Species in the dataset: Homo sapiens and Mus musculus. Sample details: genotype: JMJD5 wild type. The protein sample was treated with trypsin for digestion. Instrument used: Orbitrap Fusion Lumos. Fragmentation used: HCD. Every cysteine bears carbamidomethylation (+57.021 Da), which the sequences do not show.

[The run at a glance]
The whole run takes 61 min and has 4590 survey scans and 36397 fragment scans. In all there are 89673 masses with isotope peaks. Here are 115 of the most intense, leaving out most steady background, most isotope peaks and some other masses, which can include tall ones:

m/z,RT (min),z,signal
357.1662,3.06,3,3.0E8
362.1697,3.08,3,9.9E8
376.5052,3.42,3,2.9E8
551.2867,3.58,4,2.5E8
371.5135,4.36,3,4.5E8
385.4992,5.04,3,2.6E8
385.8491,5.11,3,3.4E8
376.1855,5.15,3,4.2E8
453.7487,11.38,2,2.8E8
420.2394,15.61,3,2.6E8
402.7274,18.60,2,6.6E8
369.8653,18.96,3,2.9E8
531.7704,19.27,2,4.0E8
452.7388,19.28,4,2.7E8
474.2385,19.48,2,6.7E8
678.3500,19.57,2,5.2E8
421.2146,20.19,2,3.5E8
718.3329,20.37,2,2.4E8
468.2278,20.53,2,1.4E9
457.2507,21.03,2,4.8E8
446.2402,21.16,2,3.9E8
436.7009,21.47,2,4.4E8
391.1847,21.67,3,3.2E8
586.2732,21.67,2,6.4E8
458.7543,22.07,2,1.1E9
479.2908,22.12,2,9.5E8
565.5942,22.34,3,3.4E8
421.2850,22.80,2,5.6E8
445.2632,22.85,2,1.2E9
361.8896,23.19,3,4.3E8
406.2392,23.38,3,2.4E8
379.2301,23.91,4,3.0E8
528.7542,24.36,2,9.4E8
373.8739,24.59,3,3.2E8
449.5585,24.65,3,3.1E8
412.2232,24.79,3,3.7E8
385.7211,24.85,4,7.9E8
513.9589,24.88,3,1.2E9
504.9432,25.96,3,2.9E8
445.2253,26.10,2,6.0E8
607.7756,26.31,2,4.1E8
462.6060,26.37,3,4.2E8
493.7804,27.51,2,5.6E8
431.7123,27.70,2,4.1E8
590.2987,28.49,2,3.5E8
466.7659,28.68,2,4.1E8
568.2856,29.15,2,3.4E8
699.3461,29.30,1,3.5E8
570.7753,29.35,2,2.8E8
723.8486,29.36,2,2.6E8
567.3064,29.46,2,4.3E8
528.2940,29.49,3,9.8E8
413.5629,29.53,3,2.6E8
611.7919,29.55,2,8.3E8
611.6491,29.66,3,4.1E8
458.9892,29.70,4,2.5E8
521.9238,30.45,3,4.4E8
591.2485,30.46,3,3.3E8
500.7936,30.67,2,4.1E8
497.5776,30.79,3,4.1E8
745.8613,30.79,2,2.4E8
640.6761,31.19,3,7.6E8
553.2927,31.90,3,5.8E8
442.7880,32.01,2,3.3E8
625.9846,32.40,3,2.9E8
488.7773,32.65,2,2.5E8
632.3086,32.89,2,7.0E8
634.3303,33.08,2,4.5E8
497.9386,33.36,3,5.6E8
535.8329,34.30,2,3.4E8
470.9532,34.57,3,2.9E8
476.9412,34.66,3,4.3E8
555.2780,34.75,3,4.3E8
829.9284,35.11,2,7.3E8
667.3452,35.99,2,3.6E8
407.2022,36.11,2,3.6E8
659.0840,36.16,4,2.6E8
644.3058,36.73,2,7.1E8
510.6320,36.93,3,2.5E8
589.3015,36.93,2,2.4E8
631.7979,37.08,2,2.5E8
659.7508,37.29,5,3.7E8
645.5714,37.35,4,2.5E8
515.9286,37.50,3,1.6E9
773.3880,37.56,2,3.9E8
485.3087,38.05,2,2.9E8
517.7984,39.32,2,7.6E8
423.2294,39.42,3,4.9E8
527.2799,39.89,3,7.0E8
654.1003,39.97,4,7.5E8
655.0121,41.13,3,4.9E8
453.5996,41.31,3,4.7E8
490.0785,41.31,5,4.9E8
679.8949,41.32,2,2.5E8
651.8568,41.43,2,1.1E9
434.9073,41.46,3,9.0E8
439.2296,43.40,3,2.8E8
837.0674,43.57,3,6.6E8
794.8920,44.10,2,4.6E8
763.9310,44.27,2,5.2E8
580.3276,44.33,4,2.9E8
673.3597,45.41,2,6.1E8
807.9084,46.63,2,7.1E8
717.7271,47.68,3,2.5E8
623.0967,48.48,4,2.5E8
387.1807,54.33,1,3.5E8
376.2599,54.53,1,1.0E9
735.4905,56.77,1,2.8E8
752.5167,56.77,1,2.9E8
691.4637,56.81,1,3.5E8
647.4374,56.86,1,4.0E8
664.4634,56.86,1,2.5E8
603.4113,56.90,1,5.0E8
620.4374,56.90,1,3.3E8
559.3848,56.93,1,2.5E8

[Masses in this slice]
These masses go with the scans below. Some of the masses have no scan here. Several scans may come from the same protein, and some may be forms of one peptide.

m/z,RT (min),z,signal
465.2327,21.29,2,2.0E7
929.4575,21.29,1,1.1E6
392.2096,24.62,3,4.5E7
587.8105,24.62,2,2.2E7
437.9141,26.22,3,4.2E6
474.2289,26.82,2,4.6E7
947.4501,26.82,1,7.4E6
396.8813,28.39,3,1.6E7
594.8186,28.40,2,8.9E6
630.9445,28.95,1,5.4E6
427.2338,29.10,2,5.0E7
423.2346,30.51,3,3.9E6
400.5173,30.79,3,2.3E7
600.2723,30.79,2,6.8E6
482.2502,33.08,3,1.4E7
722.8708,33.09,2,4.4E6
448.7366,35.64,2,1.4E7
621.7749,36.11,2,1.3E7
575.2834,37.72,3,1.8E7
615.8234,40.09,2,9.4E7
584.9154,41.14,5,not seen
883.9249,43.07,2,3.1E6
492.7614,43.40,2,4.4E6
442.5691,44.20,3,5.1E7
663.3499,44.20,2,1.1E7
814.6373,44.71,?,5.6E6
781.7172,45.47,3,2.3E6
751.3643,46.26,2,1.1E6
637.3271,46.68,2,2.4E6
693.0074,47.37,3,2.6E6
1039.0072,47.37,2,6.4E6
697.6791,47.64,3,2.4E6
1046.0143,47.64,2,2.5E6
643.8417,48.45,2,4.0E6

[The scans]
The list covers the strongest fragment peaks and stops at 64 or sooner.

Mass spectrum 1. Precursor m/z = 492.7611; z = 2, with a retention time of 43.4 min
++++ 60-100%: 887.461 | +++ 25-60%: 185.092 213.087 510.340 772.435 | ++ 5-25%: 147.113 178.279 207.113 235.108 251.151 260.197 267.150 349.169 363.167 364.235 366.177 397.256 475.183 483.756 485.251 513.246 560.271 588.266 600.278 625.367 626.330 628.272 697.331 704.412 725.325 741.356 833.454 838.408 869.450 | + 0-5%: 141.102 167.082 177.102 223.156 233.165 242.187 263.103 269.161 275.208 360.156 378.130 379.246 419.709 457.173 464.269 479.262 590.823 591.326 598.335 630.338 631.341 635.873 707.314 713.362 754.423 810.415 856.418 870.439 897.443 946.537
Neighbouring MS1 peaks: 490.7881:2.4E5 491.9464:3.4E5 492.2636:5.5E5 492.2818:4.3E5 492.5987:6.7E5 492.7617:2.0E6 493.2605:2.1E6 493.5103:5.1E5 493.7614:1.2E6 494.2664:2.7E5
Assignments: 147.113 [y1], 185.092 [a2], 213.087 [b2], 223.156 [LH-CO internal], 235.108 [DF-CO internal], 242.187 [y2-H2O], 251.151 [LH internal], 260.197 [y2], 263.103 [DF internal], 360.156 [b3], 363.167 [b6++], 364.235 [LHL internal], 366.177 [DLH internal], 378.130 [DFD internal], 379.246 [y3-H2O], 397.256 [y3], 419.709 [b7++], 457.173 [b4-H2O], 475.183 [b4], 479.262 [DLHL internal], 483.756 [prec-H2O++], 510.340 [y4], 513.246 [FDLH internal], 560.271 [a5], 588.266 [b5], 625.367 [y5], 697.331 [a6], 707.314 [b6-H2O], 725.325 [b6], 754.423 [y6-H2O], 772.435 [y6], 810.415 [a7], 838.408 [b7], 869.450 [y7-H2O], 870.439 [y7-NH3], 887.461 [y7]
Best candidate: PDFDLHLK
Match confidence: 99%
Source protein: Neuroblast differentiation-associated protein AHNAK (AHNAK, Q09666)

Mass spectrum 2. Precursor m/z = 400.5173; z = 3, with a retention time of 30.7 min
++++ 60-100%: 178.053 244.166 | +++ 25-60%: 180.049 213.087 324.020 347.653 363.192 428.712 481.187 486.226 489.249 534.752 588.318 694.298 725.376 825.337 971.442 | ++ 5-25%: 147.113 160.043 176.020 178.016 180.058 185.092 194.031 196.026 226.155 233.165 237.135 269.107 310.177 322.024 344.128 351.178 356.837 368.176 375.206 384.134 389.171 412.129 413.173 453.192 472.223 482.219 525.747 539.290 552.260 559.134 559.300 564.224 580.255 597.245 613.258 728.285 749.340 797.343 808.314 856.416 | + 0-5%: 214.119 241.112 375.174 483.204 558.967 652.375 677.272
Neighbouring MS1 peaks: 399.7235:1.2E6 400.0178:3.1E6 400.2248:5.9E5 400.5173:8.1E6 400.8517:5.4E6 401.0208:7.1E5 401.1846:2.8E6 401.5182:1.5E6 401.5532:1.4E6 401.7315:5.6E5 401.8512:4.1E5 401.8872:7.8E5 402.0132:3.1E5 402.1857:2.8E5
Assignments: 147.113 [y1], 185.092 [PD-CO internal], 213.087 [PD internal], 214.119 [VN internal], 226.155 [y2-H2O], 237.135 [HV internal], 241.112 [MH-CO internal], 244.166 [y2], 269.107 [MH internal], 344.128 [b3], 351.178 [HVN internal], 356.837 [y9+++], 363.192 [y6++], 368.176 [MHV internal], 375.206 [y3], 384.134 [DMH internal], 413.173 [b7++], 428.712 [y7++], 472.223 [y4-NH3], 481.187 [PDMH internal], 482.219 [MHVN internal], 483.204 [DMHV internal], 486.226 [y8++], 489.249 [y4], 525.747 [y9-H2O++], 534.752 [y9++], 580.255 [PDMHV internal], 588.318 [y5], 694.298 [PDMHVN internal], 725.376 [y6], 797.343 [a7], 808.314 [b7-NH3], 825.337 [b7], 856.416 [y7], 971.442 [y8]
Best candidate: MPDMHVNMPK
Match confidence: 99%
Source protein: Neuroblast differentiation-associated protein AHNAK (AHNAK, Q09666)

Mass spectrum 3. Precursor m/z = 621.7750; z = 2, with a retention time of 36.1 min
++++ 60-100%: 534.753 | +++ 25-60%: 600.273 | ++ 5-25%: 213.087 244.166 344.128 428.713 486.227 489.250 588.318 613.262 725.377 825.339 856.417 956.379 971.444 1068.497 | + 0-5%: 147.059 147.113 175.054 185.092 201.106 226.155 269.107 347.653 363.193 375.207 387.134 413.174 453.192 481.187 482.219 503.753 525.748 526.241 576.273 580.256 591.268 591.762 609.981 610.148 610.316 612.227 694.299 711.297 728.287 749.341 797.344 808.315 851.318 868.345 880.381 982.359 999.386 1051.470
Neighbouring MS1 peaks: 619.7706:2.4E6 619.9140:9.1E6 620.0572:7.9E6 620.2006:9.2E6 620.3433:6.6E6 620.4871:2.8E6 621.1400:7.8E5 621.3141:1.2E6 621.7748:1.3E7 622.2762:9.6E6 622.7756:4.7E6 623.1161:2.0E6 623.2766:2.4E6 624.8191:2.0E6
Compared with scan 2, the neutral mass is about 43.01 Da heavier. Recurring here: that scan's y5, y6, y6++, y7, y7++, y8, y8++ and y9++. Moved by the same mass: that scan's b3 to 387.134, b7 to 868.345.
Assignments: 147.059 [a1], 147.113 [y1], 175.054 [b1], 185.092 [PD-CO internal], 213.087 [PD internal], 226.155 [y2-H2O], 244.166 [y2], 269.107 [MH internal], 344.128 [PDM internal], 363.193 [y6++], 375.207 [y3], 387.134 [b3], 428.713 [y7++], 481.187 [PDMH internal], 482.219 [MHVN internal], 486.227 [y8++], 489.250 [y4], 525.748 [y9-H2O++], 526.241 [y9-NH3++], 534.753 [y9++], 580.256 [PDMHV internal], 588.318 [y5], 613.262 [prec-NH3++], 694.299 [PDMHVN internal], 725.377 [y6], 851.318 [b7-NH3], 856.417 [y7], 868.345 [b7], 971.444 [y8], 982.359 [b8-NH3], 999.386 [b8], 1051.470 [y9-NH3], 1068.497 [y9]
Best candidate: (carb)-MPDMHVNMPK
Match confidence: 90%
Source protein: Neuroblast differentiation-associated protein AHNAK (AHNAK, Q09666)

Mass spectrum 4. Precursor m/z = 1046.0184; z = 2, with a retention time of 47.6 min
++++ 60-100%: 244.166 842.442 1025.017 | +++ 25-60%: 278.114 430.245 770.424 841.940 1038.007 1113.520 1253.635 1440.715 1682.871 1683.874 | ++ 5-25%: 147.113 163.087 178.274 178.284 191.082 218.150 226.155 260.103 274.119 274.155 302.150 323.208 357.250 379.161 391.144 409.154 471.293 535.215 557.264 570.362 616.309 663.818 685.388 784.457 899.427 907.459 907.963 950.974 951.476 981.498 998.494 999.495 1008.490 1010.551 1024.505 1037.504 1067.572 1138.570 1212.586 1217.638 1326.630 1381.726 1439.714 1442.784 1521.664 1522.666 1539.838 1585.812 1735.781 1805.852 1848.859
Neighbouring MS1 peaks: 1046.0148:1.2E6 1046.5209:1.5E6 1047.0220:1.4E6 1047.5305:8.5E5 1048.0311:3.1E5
Assignments: 147.113 [y1], 163.087 [a1], 191.082 [b1], 226.155 [y2-H2O], 244.166 [y2], 260.103 [b2-H2O], 278.114 [b2], 302.150 [PGF internal], 357.250 [y3], 391.144 [b3-H2O], 409.154 [b3], 430.245 [PGFK internal], 471.293 [y4], 570.362 [y5], 616.309 [PGFKGE internal], 685.388 [y6], 784.457 [y7], 841.940 [y16++], 842.442 [y16++ M+1], 907.459 [y17++], 907.963 [y17++ M+1], 950.974 [y18++], 951.476 [y18++ M+1], 1010.551 [y9], 1037.504 [prec-NH3++], 1038.007 [prec-NH3++ M+1], 1067.572 [y10], 1253.635 [y12], 1381.726 [y13], 1521.664 [b14], 1585.812 [y15], 1682.871 [y16], 1683.874 [y16 M+1]
Best candidate: (carb)-FSMPGFKGEGPEVDVNLPK
Match confidence: 85%
Source protein: Neuroblast differentiation-associated protein AHNAK (AHNAK, Q09666)

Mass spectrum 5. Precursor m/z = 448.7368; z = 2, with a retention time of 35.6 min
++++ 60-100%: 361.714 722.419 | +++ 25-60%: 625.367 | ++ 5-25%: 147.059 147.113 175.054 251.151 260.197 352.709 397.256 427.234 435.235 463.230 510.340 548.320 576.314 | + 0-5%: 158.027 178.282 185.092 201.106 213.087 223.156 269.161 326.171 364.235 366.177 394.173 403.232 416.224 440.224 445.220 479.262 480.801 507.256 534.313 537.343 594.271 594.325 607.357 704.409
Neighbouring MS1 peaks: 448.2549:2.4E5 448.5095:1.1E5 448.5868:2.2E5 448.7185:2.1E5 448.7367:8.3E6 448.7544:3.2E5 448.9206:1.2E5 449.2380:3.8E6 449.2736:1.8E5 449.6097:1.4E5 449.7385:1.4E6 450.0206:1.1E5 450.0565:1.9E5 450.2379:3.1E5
Assignments: 147.059 [a1], 147.113 [y1], 175.054 [b1], 185.092 [PD-CO internal], 213.087 [PD internal], 223.156 [LH-CO internal], 251.151 [LH internal], 260.197 [y2], 326.171 [PDL internal], 352.709 [y6-H2O++], 361.714 [y6++], 364.235 [LHL internal], 366.177 [DLH internal], 397.256 [y3], 440.224 [prec-NH3++], 463.230 [PDLH internal], 479.262 [DLHL internal], 510.340 [y4], 576.314 [PDLHL internal], 607.357 [y5-H2O], 625.367 [y5], 704.409 [y6-H2O], 722.419 [y6]
Best candidate: (carb)-MPDLHLK
Match confidence: 90%
Source protein: Neuroblast differentiation-associated protein AHNAK (AHNAK, Q09666)

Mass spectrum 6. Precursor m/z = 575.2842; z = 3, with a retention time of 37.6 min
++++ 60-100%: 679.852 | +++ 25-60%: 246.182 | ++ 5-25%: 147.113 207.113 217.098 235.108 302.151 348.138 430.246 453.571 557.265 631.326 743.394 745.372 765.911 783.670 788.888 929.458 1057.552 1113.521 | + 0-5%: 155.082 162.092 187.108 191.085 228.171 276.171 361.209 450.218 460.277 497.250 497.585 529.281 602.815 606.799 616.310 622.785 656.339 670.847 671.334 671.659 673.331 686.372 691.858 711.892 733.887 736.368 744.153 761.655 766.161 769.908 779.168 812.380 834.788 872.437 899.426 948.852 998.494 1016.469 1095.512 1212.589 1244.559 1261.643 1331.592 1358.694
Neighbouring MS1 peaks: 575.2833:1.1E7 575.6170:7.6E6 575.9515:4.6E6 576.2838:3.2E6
Assignments: 147.113 [y1], 155.082 [PG internal], 207.113 [a2], 217.098 [b2-H2O], 228.171 [y2-H2O], 235.108 [b2], 246.182 [y2], 276.171 [FK internal], 302.151 [PGF internal], 348.138 [b3-H2O], 361.209 [y3], 430.246 [PGFK internal], 453.571 [y13+++], 460.277 [y4], 497.250 [y14+++], 497.585 [y14+++ M+1], 529.281 [y10++], 602.815 [y11++], 616.310 [PGFKGE internal], 631.326 [y12++], 670.847 [y13-H2O++], 671.334 [y13-NH3++], 679.852 [y13++], 686.372 [y6], 736.368 [y14-H2O++], 743.394 [y7], 745.372 [y14++], 788.888 [y15++], 872.437 [y8], 929.458 [y9], 1057.552 [y10], 1261.643 [y12], 1358.694 [y13]
Best candidate: FSMPGFKGEGPEVDVK
Match confidence: 99%
Source protein: Neuroblast differentiation-associated protein AHNAK (AHNAK, Q09666)

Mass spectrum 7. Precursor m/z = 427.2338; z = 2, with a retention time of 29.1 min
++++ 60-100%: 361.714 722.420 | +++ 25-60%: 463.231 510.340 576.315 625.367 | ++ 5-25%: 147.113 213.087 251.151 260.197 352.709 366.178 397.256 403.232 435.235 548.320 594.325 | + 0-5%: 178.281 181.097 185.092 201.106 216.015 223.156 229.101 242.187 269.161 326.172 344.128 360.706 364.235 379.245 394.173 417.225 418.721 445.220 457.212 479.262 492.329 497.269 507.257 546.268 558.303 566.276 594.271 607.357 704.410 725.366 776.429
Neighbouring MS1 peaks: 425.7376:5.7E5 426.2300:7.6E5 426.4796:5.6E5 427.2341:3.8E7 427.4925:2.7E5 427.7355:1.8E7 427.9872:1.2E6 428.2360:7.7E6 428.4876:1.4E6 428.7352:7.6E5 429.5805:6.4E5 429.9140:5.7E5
Against scan 5, this peptide measures about 43.01 Da lighter. The peaks in common include that scan's y1, y2, y3, y4, y5, y6 and y6++.
Assignments: 147.113 [y1], 185.092 [PD-CO internal], 201.106 [a2], 213.087 [PD internal], 223.156 [LH-CO internal], 229.101 [b2], 242.187 [y2-H2O], 251.151 [LH internal], 260.197 [y2], 326.172 [PDL internal], 344.128 [b3], 352.709 [y6-H2O++], 361.714 [y6++], 364.235 [LHL internal], 366.178 [DLH internal], 379.245 [y3-H2O], 397.256 [y3], 418.721 [prec-NH3++], 457.212 [b4], 463.231 [PDLH internal], 479.262 [DLHL internal], 492.329 [y4-H2O], 510.340 [y4], 566.276 [a5], 576.315 [PDLHL internal], 594.271 [b5], 607.357 [y5-H2O], 625.367 [y5], 704.410 [y6-H2O], 722.420 [y6]
Best candidate: MPDLHLK
Match confidence: 99%
Source protein: Neuroblast differentiation-associated protein AHNAK (AHNAK, Q09666)

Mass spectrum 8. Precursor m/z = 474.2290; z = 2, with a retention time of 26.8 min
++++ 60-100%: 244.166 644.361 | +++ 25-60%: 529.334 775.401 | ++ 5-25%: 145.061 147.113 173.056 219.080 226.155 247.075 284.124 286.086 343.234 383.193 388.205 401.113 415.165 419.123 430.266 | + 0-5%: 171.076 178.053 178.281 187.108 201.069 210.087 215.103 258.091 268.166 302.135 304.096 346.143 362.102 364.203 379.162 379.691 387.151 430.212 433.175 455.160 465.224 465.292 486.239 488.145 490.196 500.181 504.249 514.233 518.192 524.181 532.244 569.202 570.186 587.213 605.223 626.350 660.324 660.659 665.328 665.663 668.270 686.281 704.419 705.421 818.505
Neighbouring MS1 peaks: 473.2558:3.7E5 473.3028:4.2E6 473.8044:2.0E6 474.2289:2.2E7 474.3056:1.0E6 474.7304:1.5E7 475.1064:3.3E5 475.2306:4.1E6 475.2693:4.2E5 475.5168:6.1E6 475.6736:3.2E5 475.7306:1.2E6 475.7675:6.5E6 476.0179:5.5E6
Assignments: 145.061 [a2], 147.113 [y1], 173.056 [b2], 187.108 [VS internal], 215.103 [DV internal], 219.080 [DM-CO internal], 226.155 [y2-H2O], 244.166 [y2], 247.075 [DM internal], 284.124 [DVS-H2O internal], 286.086 [b3-H2O], 302.135 [DVS internal], 304.096 [b3], 343.234 [y3], 346.143 [MDV internal], 362.102 [DMD internal], 379.691 [y7-NH3++], 388.205 [y7++], 401.113 [b4-H2O], 419.123 [b4], 430.266 [y4], 433.175 [MDVS internal], 465.224 [prec-H2O++], 490.196 [a5], 500.181 [b5-H2O], 518.192 [b5], 529.334 [y5], 587.213 [b6-H2O], 605.223 [b6], 626.350 [y6-H2O], 644.361 [y6], 686.281 [b7-H2O], 775.401 [y7]
Best candidate: GDMDVSVPK
Match confidence: 99%
Source protein: Neuroblast differentiation-associated protein AHNAK (AHNAK, Q09666)

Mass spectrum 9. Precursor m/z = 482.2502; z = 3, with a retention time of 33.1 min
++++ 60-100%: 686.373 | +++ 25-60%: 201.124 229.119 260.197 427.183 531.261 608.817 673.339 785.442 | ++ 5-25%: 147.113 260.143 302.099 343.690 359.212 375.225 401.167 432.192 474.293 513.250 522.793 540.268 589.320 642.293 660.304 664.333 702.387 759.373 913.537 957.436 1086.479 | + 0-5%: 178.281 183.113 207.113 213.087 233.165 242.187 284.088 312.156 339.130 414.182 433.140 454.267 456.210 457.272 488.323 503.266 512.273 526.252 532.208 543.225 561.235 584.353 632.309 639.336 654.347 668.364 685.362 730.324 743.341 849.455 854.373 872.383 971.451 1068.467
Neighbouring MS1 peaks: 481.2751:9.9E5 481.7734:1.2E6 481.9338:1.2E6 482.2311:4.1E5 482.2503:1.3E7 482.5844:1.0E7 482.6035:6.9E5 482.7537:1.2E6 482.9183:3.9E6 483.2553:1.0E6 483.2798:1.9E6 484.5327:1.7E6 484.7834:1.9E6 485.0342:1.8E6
Assignments: 147.113 [y1], 201.124 [a2], 213.087 [PD internal], 229.119 [b2], 242.187 [y2-H2O], 260.143 [MK internal], 260.197 [y2], 284.088 [EGD-H2O internal], 302.099 [EGD internal], 312.156 [VPD internal], 343.690 [y6++], 359.212 [MKV internal], 375.225 [y3], 401.167 [b4], 427.183 [PDVD internal], 432.192 [GDMK internal], 433.140 [EGDM internal], 457.272 [y8++], 474.293 [y4], 522.793 [y9++], 532.208 [b5], 540.268 [PDVDI internal], 589.320 [y5], 608.817 [y11++], 632.309 [a6], 642.293 [b6-H2O], 660.304 [b6], 664.333 [y12-H2O++], 668.364 [y6-H2O], 673.339 [y12++], 686.373 [y6], 759.373 [b7], 785.442 [y7], 913.537 [y8], 971.451 [b9]
Best candidate: VEGDMKVPDVDIK
Match confidence: 99%
Source protein: Neuroblast differentiation-associated protein AHNAK (AHNAK, Q09666)

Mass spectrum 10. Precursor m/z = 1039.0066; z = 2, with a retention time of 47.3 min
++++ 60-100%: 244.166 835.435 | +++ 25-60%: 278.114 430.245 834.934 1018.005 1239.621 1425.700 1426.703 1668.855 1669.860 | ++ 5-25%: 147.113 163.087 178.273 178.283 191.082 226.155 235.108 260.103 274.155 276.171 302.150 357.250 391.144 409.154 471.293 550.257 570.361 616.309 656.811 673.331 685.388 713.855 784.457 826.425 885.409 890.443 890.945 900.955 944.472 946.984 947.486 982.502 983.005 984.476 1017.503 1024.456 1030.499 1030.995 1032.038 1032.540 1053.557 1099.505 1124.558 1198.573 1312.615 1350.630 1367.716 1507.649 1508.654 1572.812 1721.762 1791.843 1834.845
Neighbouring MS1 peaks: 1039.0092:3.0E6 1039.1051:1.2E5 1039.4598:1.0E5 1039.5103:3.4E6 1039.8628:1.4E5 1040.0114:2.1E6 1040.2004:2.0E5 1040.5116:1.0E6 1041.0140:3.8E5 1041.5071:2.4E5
Assignments: 147.113 [y1], 163.087 [a1], 191.082 [b1], 226.155 [y2-H2O], 244.166 [y2], 260.103 [b2-H2O], 276.171 [FK internal], 278.114 [b2], 302.150 [PGF internal], 357.250 [y3], 391.144 [b3-H2O], 409.154 [b3], 430.245 [PGFK internal], 471.293 [y4], 570.361 [y5], 616.309 [PGFKGE internal], 685.388 [y6], 784.457 [y7], 826.425 [y16-NH3++], 834.934 [y16++], 835.435 [y16++ M+1], 1024.456 [b9], 1030.499 [prec-NH3++], 1030.995 [prec-NH3++ M+1], 1053.557 [y10], 1239.621 [y12], 1367.716 [y13], 1507.649 [b14], 1508.654 [b14 M+1], 1668.855 [y16], 1669.860 [y16 M+1]
Best candidate: (carb)-FSMPGFKGEGPDVDVNLPK
Match confidence: 85%
Source protein: Neuroblast differentiation-associated protein AHNAK (AHNAK, Q09666)

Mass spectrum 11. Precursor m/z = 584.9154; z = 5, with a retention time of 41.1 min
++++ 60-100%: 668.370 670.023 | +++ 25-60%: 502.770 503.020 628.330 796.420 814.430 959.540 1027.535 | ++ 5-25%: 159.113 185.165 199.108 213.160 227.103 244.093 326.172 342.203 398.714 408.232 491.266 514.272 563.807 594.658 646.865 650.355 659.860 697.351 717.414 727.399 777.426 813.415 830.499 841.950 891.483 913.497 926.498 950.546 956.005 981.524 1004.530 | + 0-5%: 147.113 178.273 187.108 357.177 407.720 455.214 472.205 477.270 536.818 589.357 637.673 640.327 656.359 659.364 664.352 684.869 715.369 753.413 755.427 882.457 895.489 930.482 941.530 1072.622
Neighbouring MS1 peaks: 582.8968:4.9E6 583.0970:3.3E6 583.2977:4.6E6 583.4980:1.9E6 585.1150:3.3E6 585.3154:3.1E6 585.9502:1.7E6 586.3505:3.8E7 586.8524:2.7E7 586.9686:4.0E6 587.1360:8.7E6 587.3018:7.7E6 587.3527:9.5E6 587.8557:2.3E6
Assignments: 147.113 [y1], 159.113 [VS-CO internal], 187.108 [VS internal], 199.108 [b4-NH3++], 227.103 [PE internal], 326.172 [VPE internal], 342.203 [LEV internal], 398.714 [b8-H2O++], 407.720 [b8++], 408.232 [y7++], 455.214 [PEVE internal], 514.272 [y9++], 563.807 [y10++], 594.658 [y16+++], 628.330 [b6], 637.673 [y17+++], 640.327 [PEVEGK internal], 670.023 [y18+++], 684.869 [y12++], 727.399 [b7], 777.426 [y14++], 796.420 [b8-H2O], 814.430 [b8], 841.950 [y15++], 891.483 [y16++], 895.489 [b9-H2O], 913.497 [b9], 930.482 [y8], 956.005 [y17++], 1004.530 [y18++], 1027.535 [y9]
Best candidate: IKGDVDVSVPEVEGKLEVPDMNIRGPK
Match confidence: 99%
Source protein: Neuroblast differentiation-associated protein AHNAK (AHNAK, Q09666)

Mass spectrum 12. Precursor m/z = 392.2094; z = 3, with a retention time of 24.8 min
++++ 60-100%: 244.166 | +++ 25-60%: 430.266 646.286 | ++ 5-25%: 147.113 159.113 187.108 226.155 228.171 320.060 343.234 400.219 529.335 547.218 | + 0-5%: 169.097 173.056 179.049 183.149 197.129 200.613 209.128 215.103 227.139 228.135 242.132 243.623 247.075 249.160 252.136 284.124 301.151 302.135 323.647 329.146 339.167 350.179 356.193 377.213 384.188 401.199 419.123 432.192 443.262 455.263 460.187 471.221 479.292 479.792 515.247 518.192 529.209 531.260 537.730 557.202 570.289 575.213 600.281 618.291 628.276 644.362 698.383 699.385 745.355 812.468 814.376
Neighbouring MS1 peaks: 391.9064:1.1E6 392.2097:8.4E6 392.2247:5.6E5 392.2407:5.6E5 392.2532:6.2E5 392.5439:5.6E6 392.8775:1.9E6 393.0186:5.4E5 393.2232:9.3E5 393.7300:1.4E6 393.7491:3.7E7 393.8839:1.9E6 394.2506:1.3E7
Against scan 8, this peptide measures about 227.16 Da heavier. Shared peaks include scan 8's y1, y2, y3, y4, y5 and y6. Moved by the same mass: scan 8's b2 to 400.219 (b4 here), b3 to 531.260 (b5 here), b4 to 646.286 (b6 here), b5 to 745.355 (b7 here).
Assignments: 147.113 [y1], 159.113 [VS-CO internal], 169.097 [VS-H2O internal], 173.056 [GD internal], 187.108 [VS internal], 197.129 [VP internal], 200.613 [b4++], 215.103 [DV internal], 226.155 [y2-H2O], 227.139 [y2-NH3], 228.171 [b2], 244.166 [y2], 247.075 [DM internal], 284.124 [DVS-H2O internal], 301.151 [KGD internal], 302.135 [DVS internal], 323.647 [b6++], 343.234 [y3], 400.219 [b4], 419.123 [GDMD internal], 430.266 [y4], 432.192 [KGDM internal], 529.335 [y5], 531.260 [b5], 618.291 [a6], 628.276 [b6-H2O], 644.362 [y6], 646.286 [b6], 745.355 [b7], 814.376 [b8-H2O]
Best candidate: VKGDMDVSVPK
Match confidence: 99%
Source protein: Neuroblast differentiation-associated protein AHNAK (AHNAK, Q09666)

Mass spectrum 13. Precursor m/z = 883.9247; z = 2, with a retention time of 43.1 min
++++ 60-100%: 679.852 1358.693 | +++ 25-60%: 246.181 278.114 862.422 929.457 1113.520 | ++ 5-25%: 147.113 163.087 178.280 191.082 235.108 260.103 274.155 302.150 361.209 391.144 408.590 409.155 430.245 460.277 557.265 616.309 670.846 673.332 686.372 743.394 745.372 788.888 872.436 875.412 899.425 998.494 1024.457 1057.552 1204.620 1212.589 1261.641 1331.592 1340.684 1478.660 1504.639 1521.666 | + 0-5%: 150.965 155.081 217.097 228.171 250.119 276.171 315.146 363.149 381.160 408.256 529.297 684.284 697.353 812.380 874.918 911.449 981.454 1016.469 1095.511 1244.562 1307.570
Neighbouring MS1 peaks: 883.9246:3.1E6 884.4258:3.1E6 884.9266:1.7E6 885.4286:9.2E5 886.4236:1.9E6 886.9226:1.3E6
Relative to scan 6, the neutral mass is about 43.00 Da heavier. Shared peaks include scan 6's y8, y9, y10, y12, y13, y13++, y14++ and y15++. Shifted by that mass: scan 6's b2 to 278.114.
Assignments: 147.113 [y1], 155.081 [PG internal], 163.087 [a1], 191.082 [b1], 228.171 [y2-H2O], 246.181 [y2], 250.119 [a2], 260.103 [b2-H2O], 276.171 [FK internal], 278.114 [b2], 302.150 [PGF internal], 361.209 [y3], 381.160 [a3], 391.144 [b3-H2O], 409.155 [b3], 430.245 [PGFK internal], 460.277 [y4], 616.309 [PGFKGE internal], 670.846 [y13-H2O++], 679.852 [y13++], 686.372 [y6], 743.394 [y7], 745.372 [y14++], 788.888 [y15++], 872.436 [y8], 874.918 [prec-H2O++], 875.412 [prec-NH3++], 911.449 [y9-H2O], 929.457 [y9], 1024.457 [b9], 1057.552 [y10], 1204.620 [y11], 1261.641 [y12], 1307.570 [b12], 1340.684 [y13-H2O], 1358.693 [y13], 1504.639 [b14-NH3], 1521.666 [b14]
Best candidate: (carb)-FSMPGFKGEGPEVDVK
Match confidence: 90%
Source protein: Neuroblast differentiation-associated protein AHNAK (AHNAK, Q09666)

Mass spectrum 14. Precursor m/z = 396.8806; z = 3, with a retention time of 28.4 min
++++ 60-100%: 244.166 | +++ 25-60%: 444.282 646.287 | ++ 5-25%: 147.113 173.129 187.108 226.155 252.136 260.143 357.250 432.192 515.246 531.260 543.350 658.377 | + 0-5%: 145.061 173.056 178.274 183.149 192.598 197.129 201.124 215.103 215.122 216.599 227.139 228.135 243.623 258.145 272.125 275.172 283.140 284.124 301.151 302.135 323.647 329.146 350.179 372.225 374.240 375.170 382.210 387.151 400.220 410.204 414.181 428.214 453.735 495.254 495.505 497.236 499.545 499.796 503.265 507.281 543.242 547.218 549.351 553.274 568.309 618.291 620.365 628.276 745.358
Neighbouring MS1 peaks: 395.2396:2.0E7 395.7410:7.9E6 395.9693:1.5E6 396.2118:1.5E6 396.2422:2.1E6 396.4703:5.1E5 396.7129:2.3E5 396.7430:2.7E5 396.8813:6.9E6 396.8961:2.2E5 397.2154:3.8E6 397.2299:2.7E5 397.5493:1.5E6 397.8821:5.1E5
Assignments: 145.061 [GD-CO internal], 147.113 [y1], 173.056 [GD internal], 173.129 [SL-CO internal], 187.108 [VS internal], 201.124 [SL internal], 215.103 [DV internal], 216.599 [b4++], 226.155 [y2-H2O], 227.139 [y2-NH3], 244.166 [y2], 260.143 [b2], 272.125 [GDV internal], 284.124 [DVS-H2O internal], 301.151 [KGD internal], 302.135 [DVS internal], 323.647 [b6++], 357.250 [y3], 387.151 [GDVD internal], 400.220 [KGDV internal], 414.181 [b4-H2O], 432.192 [b4], 444.282 [y4], 503.265 [a5], 531.260 [b5], 543.350 [y5], 618.291 [a6], 628.276 [b6-H2O], 646.287 [b6], 658.377 [y6], 745.358 [b7]
Best candidate: MKGDVDVSLPK
Match confidence: 99%
Source protein: Neuroblast differentiation-associated protein AHNAK (AHNAK, Q09666)

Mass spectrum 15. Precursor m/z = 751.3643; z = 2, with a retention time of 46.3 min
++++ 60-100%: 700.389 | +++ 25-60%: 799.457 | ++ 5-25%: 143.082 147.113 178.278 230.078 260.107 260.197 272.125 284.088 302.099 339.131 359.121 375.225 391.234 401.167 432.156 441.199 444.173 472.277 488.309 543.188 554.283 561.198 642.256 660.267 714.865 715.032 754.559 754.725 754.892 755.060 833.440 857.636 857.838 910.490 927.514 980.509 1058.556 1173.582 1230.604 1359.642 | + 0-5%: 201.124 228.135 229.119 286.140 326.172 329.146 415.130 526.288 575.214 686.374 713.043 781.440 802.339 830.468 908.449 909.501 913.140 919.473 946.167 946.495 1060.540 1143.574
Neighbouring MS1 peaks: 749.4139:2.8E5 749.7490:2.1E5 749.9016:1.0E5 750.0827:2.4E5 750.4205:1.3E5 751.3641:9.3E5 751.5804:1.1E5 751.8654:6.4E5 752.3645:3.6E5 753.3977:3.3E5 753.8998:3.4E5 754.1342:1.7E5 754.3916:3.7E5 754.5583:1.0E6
Assignments: 143.082 [b1], 147.113 [y1], 201.124 [DL-CO internal], 228.135 [QV internal], 229.119 [DL internal], 260.107 [MQ internal], 260.197 [y2], 272.125 [b2], 284.088 [EGD-H2O internal], 302.099 [EGD internal], 326.172 [PDL internal], 329.146 [b3], 375.225 [y3], 432.156 [GDMQ internal], 441.199 [PDLD internal], 444.173 [b4], 488.309 [y4], 554.283 [PDLDI internal], 575.214 [b5], 700.389 [y6], 781.440 [y7-H2O], 799.457 [y7], 802.339 [b7], 909.501 [y8-H2O], 910.490 [y8-NH3], 927.514 [y8], 1058.556 [y9], 1173.582 [y10], 1230.604 [y11], 1359.642 [y12]
Best candidate: (carb)-VEGDMQVPDLDIK
Match confidence: 90%
Source protein: Neuroblast differentiation-associated protein AHNAK (AHNAK, Q09666)

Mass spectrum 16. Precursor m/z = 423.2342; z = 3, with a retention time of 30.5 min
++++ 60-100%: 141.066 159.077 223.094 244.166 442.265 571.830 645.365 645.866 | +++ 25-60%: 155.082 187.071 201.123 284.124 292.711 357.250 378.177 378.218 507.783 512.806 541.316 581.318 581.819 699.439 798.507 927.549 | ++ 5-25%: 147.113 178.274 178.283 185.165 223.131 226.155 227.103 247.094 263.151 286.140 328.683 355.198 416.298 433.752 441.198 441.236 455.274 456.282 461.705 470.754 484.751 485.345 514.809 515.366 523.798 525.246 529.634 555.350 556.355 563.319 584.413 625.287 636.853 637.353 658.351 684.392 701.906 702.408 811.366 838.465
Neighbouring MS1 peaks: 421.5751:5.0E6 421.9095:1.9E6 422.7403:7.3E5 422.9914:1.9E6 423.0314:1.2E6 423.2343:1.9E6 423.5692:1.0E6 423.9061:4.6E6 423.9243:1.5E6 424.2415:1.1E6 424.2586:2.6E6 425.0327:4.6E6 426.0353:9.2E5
Assignments: 147.113 [y1], 159.077 [a2], 187.071 [b2], 226.155 [y2-H2O], 244.166 [y2], 284.124 [EGP internal], 292.711 [y5++], 357.250 [y3], 441.198 [PEVD internal], 442.265 [VDVK internal], 455.274 [y8-H2O++], 456.282 [DVKL internal], 485.345 [y4], 512.806 [y9++], 541.316 [y10++], 584.413 [y5], 699.439 [y6], 798.507 [y7], 927.549 [y8]
Best candidate: GEGPEVDVKLPK
Match confidence: 99%
Source protein: Neuroblast differentiation-associated protein AHNAK (AHNAK, Q09666)

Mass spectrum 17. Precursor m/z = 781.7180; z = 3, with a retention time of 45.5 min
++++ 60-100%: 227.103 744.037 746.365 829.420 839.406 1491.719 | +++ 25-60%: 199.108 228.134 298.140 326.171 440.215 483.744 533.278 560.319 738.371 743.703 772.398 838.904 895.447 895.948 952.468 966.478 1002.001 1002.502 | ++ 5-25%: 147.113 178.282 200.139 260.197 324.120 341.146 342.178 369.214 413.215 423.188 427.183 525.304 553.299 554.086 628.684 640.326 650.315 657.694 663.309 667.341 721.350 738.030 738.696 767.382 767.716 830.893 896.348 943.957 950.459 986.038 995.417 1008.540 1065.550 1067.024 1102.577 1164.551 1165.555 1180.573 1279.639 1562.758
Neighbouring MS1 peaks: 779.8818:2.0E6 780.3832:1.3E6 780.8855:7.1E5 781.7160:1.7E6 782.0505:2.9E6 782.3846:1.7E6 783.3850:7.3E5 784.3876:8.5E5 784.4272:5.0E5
Assignments: 147.113 [y1], 199.108 [PE-CO internal], 200.139 [NL-CO internal], 227.103 [PE internal], 228.134 [NL internal], 260.197 [y2], 326.171 [PEV internal], 341.146 [b3], 342.178 [NLN internal], 413.215 [NLNA internal], 427.183 [PDVD internal], 440.215 [b4], 483.744 [y8++], 533.278 [y9++], 553.299 [PEVNL internal], 560.319 [y4], 640.326 [y11++], 650.315 [b6-NH3], 663.309 [PDVDVH internal], 667.341 [b6], 743.703 [y20+++], 744.037 [y20+++ M+1], 746.365 [y13++], 772.398 [y6], 829.420 [y7], 838.904 [y15++], 839.406 [y15++ M+1], 895.447 [y16++], 895.948 [y16++ M+1], 943.957 [y17-NH3++], 952.468 [y17++], 966.478 [y8], 1002.001 [y18++], 1002.502 [y18++ M+1], 1065.550 [y9], 1180.573 [y10], 1279.639 [y11], 1491.719 [y13], 1562.758 [y14]
Best candidate: (carb)-APEVNLNAPDVDVHGPDWNLK
Match confidence: 80%
Source protein: Neuroblast differentiation-associated protein AHNAK (AHNAK, Q09666), if the peptide is right

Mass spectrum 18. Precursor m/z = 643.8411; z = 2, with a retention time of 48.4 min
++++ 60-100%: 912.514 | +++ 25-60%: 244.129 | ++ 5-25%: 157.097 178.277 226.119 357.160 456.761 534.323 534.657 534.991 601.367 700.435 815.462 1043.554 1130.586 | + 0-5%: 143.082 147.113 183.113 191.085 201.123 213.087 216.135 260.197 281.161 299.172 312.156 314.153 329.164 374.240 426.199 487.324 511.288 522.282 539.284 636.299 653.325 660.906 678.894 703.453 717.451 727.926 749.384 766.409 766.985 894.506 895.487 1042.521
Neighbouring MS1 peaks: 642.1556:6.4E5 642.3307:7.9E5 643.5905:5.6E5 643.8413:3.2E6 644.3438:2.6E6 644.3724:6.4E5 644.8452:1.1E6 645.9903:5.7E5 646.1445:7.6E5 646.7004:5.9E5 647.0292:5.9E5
Assignments: 147.113 [y1], 157.097 [b1], 213.087 [PD internal], 216.135 [a2], 226.119 [b2-H2O], 244.129 [b2], 260.197 [y2], 312.156 [PDV internal], 357.160 [b3-H2O], 374.240 [y3], 426.199 [PDVN internal], 456.761 [y8++], 487.324 [y4], 522.282 [y9++], 539.284 [PDVNL internal], 601.367 [y5], 653.325 [PDVNLN internal], 700.435 [y6], 815.462 [y7], 894.506 [y8-H2O], 895.487 [y8-NH3], 912.514 [y8], 1043.554 [y9], 1130.586 [y10]
Best candidate: (carb)-ISMPDVNLNLK
Match confidence: 85%
Source protein: Neuroblast differentiation-associated protein AHNAK (AHNAK, Q09666)

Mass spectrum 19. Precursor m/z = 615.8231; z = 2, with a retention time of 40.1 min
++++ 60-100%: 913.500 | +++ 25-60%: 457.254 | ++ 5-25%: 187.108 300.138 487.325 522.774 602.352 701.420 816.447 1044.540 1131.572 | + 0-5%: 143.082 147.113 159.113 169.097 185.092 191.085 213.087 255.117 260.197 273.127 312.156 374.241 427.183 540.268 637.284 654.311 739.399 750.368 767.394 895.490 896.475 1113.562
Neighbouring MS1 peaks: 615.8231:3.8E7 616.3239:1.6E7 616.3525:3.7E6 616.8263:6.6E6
Assignments: 147.113 [y1], 159.113 [a2], 169.097 [b2-H2O], 185.092 [PD-CO internal], 187.108 [b2], 213.087 [PD internal], 260.197 [y2], 300.138 [b3-H2O], 312.156 [PDV internal], 374.241 [y3], 427.183 [PDVD internal], 457.254 [y8++], 487.325 [y4], 522.774 [y9++], 540.268 [PDVDL internal], 602.352 [y5], 654.311 [PDVDLN internal], 701.420 [y6], 816.447 [y7], 895.490 [y8-H2O], 896.475 [y8-NH3], 913.500 [y8], 1044.540 [y9], 1113.562 [y10-H2O], 1131.572 [y10]
Best candidate: VSMPDVDLNLK
Match confidence: 99%
Source protein: Neuroblast differentiation-associated protein AHNAK (AHNAK, Q09666)

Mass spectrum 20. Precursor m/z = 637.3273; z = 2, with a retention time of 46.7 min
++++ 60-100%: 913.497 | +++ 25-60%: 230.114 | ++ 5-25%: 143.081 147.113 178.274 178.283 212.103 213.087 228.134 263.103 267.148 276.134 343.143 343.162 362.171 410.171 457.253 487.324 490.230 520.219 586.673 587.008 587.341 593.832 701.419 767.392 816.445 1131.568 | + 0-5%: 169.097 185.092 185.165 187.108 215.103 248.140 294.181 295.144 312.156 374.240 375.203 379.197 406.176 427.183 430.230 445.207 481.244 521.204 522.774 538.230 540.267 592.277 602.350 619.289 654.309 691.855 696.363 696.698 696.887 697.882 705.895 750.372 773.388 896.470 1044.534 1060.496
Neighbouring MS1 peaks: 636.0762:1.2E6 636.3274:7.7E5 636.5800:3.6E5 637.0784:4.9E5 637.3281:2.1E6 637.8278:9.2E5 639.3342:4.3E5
Relative to scan 19, the neutral mass is about 43.01 Da heavier. Shared peaks include that scan's y5, y6, y7, y8, y8++, y9, y9++ and y10. Moved by the same mass: scan 19's b2 to 230.114.
Assignments: 143.081 [b1], 147.113 [y1], 185.092 [PD-CO internal], 187.108 [DV-CO internal], 212.103 [b2-H2O], 213.087 [PD internal], 215.103 [DV internal], 228.134 [LN internal], 230.114 [b2], 312.156 [PDV internal], 343.143 [b3-H2O], 343.162 [DLN internal], 374.240 [y3], 427.183 [PDVD internal], 457.253 [y8++], 487.324 [y4], 522.774 [y9++], 540.267 [PDVDL internal], 602.350 [y5], 654.309 [PDVDLN internal], 701.419 [y6], 816.445 [y7], 896.470 [y8-NH3], 913.497 [y8], 1044.534 [y9], 1131.568 [y10]
Best candidate: (carb)-VSMPDVDLNLK
Match confidence: 85%
Source protein: Neuroblast differentiation-associated protein AHNAK (AHNAK, Q09666)

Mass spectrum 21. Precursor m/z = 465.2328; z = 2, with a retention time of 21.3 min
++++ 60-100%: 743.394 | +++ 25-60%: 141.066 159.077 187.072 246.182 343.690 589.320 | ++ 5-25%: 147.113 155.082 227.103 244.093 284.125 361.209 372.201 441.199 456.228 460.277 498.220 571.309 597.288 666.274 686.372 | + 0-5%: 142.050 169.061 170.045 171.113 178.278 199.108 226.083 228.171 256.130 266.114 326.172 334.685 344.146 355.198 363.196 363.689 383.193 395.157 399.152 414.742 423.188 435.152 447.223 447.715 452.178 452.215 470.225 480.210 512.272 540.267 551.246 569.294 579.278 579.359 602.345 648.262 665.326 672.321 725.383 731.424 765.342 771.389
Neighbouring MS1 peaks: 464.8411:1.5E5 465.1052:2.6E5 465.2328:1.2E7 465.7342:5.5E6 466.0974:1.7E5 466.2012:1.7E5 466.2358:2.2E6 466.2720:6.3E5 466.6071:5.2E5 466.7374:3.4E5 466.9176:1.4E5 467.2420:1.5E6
Relative to scan 16, the neutral mass is about 338.23 Da lighter. The peaks in common include that scan's b2 and y1. Moved by the same mass, divided by the ion's charge: that scan's y5 to 246.182 (y2 here), y6 to 361.209 (y3 here), y7 to 460.277 (y4 here), y8 to 589.320 (y5 here), y9++ to 343.690 (y6++ here).
Assignments: 147.113 [y1], 155.082 [GP internal], 159.077 [a2], 169.061 [b2-H2O], 187.072 [b2], 199.108 [PE-CO internal], 226.083 [b3-H2O], 227.103 [PE internal], 228.171 [y2-H2O], 244.093 [b3], 246.182 [y2], 266.114 [EGP-H2O internal], 284.125 [EGP internal], 326.172 [PEV internal], 334.685 [y6-H2O++], 343.690 [y6++], 344.146 [EVD internal], 361.209 [y3], 363.196 [y7-H2O++], 363.689 [y7-NH3++], 372.201 [y7++], 383.193 [GPEV internal], 441.199 [PEVD internal], 452.178 [b5-H2O], 456.228 [prec-H2O++], 460.277 [y4], 540.267 [PEVDV internal], 551.246 [b6-H2O], 571.309 [y5-H2O], 589.320 [y5], 666.274 [b7-H2O], 686.372 [y6], 725.383 [y7-H2O], 743.394 [y7], 765.342 [b8-H2O]
Best candidate: GEGPEVDVK
Match confidence: 99%
Source protein: Neuroblast differentiation-associated protein AHNAK (AHNAK, Q09666)

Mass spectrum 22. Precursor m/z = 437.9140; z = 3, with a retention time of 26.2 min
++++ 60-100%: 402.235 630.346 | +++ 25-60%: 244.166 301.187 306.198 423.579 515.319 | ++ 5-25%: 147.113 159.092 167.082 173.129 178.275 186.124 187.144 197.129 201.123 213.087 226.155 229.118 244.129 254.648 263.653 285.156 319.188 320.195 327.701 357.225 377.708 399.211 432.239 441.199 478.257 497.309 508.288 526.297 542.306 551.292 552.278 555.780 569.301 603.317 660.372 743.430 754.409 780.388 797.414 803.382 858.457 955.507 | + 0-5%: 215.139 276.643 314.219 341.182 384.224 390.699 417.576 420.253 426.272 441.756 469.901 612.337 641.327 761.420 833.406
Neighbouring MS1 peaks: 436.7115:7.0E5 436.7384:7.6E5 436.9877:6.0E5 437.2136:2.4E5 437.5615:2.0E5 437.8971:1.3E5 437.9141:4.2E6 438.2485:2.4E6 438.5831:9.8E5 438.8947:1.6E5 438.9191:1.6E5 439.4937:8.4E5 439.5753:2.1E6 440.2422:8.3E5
Assignments: 147.113 [y1], 187.144 [IT-CO internal], 197.129 [IT-H2O internal], 201.123 [DI-CO internal], 213.087 [PD internal], 215.139 [IT internal], 226.155 [y2-H2O], 229.118 [DI internal], 244.166 [y2], 276.643 [b5-NH3++], 285.156 [b5++], 301.187 [y3], 341.182 [KPD internal], 357.225 [b3], 384.224 [y4-H2O], 390.699 [b7-NH3++], 399.211 [b7++], 402.235 [y4], 432.239 [prec-NH3+++], 441.199 [PDID internal], 478.257 [y9++], 497.309 [y5-H2O], 515.319 [y5], 542.306 [y10++], 551.292 [b5-H2O], 552.278 [b5-NH3], 569.301 [b5], 612.337 [y6-H2O], 630.346 [y6], 743.430 [y7], 780.388 [b7-NH3], 797.414 [b7], 858.457 [y8], 955.507 [y9]
Best candidate: (carb)-GKKPDIDITGPK
Match confidence: 90%
Source protein: Neuroblast differentiation-associated protein AHNAK (AHNAK, Q09666)

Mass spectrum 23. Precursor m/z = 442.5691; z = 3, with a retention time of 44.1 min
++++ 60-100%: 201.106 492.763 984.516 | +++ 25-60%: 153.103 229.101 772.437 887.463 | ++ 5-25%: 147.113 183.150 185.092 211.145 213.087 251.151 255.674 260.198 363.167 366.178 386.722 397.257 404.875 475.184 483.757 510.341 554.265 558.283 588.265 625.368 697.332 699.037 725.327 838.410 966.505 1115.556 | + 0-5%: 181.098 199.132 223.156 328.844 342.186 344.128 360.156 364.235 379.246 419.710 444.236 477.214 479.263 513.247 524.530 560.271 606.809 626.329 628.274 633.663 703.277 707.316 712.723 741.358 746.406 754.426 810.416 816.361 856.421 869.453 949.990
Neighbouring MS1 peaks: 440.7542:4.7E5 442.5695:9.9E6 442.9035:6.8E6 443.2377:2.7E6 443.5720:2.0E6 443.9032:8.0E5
Against scan 1, this peptide measures about 341.18 Da heavier. Recurring here: that scan's y1, y2, y3, y4, y5, y6 and y7. Shifted by that mass: scan 1's b2 to 554.265 (b5 here), b4 to 816.361 (b7 here).
Assignments: 147.113 [y1], 183.150 [a2], 185.092 [PD-CO internal], 199.132 [y3++], 201.106 [PM-CO internal], 211.145 [b2], 213.087 [PD internal], 223.156 [LH-CO internal], 229.101 [PM internal], 251.151 [LH internal], 255.674 [y4++], 260.198 [y2], 328.844 [y8+++], 342.186 [b3], 344.128 [MPD internal], 360.156 [PDF internal], 364.235 [LHL internal], 366.178 [DLH internal], 379.246 [y3-H2O], 386.722 [y6++], 397.257 [y3], 404.875 [y10+++], 444.236 [y7++], 475.184 [PDFD internal], 479.263 [DLHL internal], 483.757 [y8-H2O++], 492.763 [y8++], 510.341 [y4], 513.247 [FDLH internal], 554.265 [b5], 558.283 [y9++], 588.265 [PDFDL internal], 606.809 [y10++], 625.368 [y5], 703.277 [PMPDFD internal], 725.327 [PDFDLH internal], 754.426 [y6-H2O], 772.437 [y6], 816.361 [b7], 869.453 [y7-H2O], 887.463 [y7], 966.505 [y8-H2O], 984.516 [y8], 1115.556 [y9]
Best candidate: IPMPDFDLHLK
Match confidence: 99%
Source protein: Neuroblast differentiation-associated protein AHNAK (AHNAK, Q09666)

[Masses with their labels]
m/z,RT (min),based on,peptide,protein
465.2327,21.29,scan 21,GEGPEVDVK,AHNAK
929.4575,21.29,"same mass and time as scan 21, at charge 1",GEGPEVDVK,AHNAK
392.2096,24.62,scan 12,VKGDMDVSVPK,AHNAK
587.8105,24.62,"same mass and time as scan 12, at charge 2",VKGDMDVSVPK,AHNAK
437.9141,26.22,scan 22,(carb)-GKKPDIDITGPK,AHNAK
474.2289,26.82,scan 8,GDMDVSVPK,AHNAK
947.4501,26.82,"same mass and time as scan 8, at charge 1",GDMDVSVPK,AHNAK
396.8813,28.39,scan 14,MKGDVDVSLPK,AHNAK
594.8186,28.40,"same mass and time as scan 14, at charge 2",MKGDVDVSLPK,AHNAK
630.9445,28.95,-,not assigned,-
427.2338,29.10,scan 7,MPDLHLK,AHNAK
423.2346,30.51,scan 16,GEGPEVDVKLPK,AHNAK
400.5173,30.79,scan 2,MPDMHVNMPK,AHNAK
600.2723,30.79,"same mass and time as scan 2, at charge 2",MPDMHVNMPK,AHNAK
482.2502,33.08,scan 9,VEGDMKVPDVDIK,AHNAK
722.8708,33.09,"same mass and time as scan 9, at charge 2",VEGDMKVPDVDIK,AHNAK
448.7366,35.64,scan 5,(carb)-MPDLHLK,AHNAK
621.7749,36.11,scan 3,(carb)-MPDMHVNMPK,AHNAK
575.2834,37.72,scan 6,FSMPGFKGEGPEVDVK,AHNAK
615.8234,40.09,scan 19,VSMPDVDLNLK,AHNAK
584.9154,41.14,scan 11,IKGDVDVSVPEVEGKLEVPDMNIRGPK,AHNAK
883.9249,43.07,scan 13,(carb)-FSMPGFKGEGPEVDVK,AHNAK
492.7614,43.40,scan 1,PDFDLHLK,AHNAK
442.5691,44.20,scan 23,IPMPDFDLHLK,AHNAK
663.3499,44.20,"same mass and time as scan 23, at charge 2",IPMPDFDLHLK,AHNAK
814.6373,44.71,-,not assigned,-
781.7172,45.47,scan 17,(carb)-APEVNLNAPDVDVHGPDWNLK (uncertain),"AHNAK, if the peptide is right"
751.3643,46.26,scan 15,(carb)-VEGDMQVPDLDIK,AHNAK
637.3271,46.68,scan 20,(carb)-VSMPDVDLNLK,AHNAK
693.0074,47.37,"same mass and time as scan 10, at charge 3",(carb)-FSMPGFKGEGPDVDVNLPK,AHNAK
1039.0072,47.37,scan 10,(carb)-FSMPGFKGEGPDVDVNLPK,AHNAK
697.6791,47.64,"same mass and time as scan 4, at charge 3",(carb)-FSMPGFKGEGPEVDVNLPK,AHNAK
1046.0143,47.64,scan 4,(carb)-FSMPGFKGEGPEVDVNLPK,AHNAK
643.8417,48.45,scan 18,(carb)-ISMPDVNLNLK,AHNAK

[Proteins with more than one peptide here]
- Scans 1, 2, 3, 4, 5, 6, 7, 8, 9, 10, 11, 12, 13, 14, 15, 16, 18, 19, 20, 21, 22 and 23: 18 peptides of Neuroblast differentiation-associated protein AHNAK (AHNAK, Q09666). These scans cover residues 1390-1408, 1667-1677, 1781-1791, 2184-2194, 2251-2269, 2467-2493, 2582-2589, 2963-2973, 3030-3048, 3116-3128, 3283-3292, 3373-3384, 3898-3910, 4119-4125 and 4143-4153 of its 5890 residues. Scan 17 may belong here too.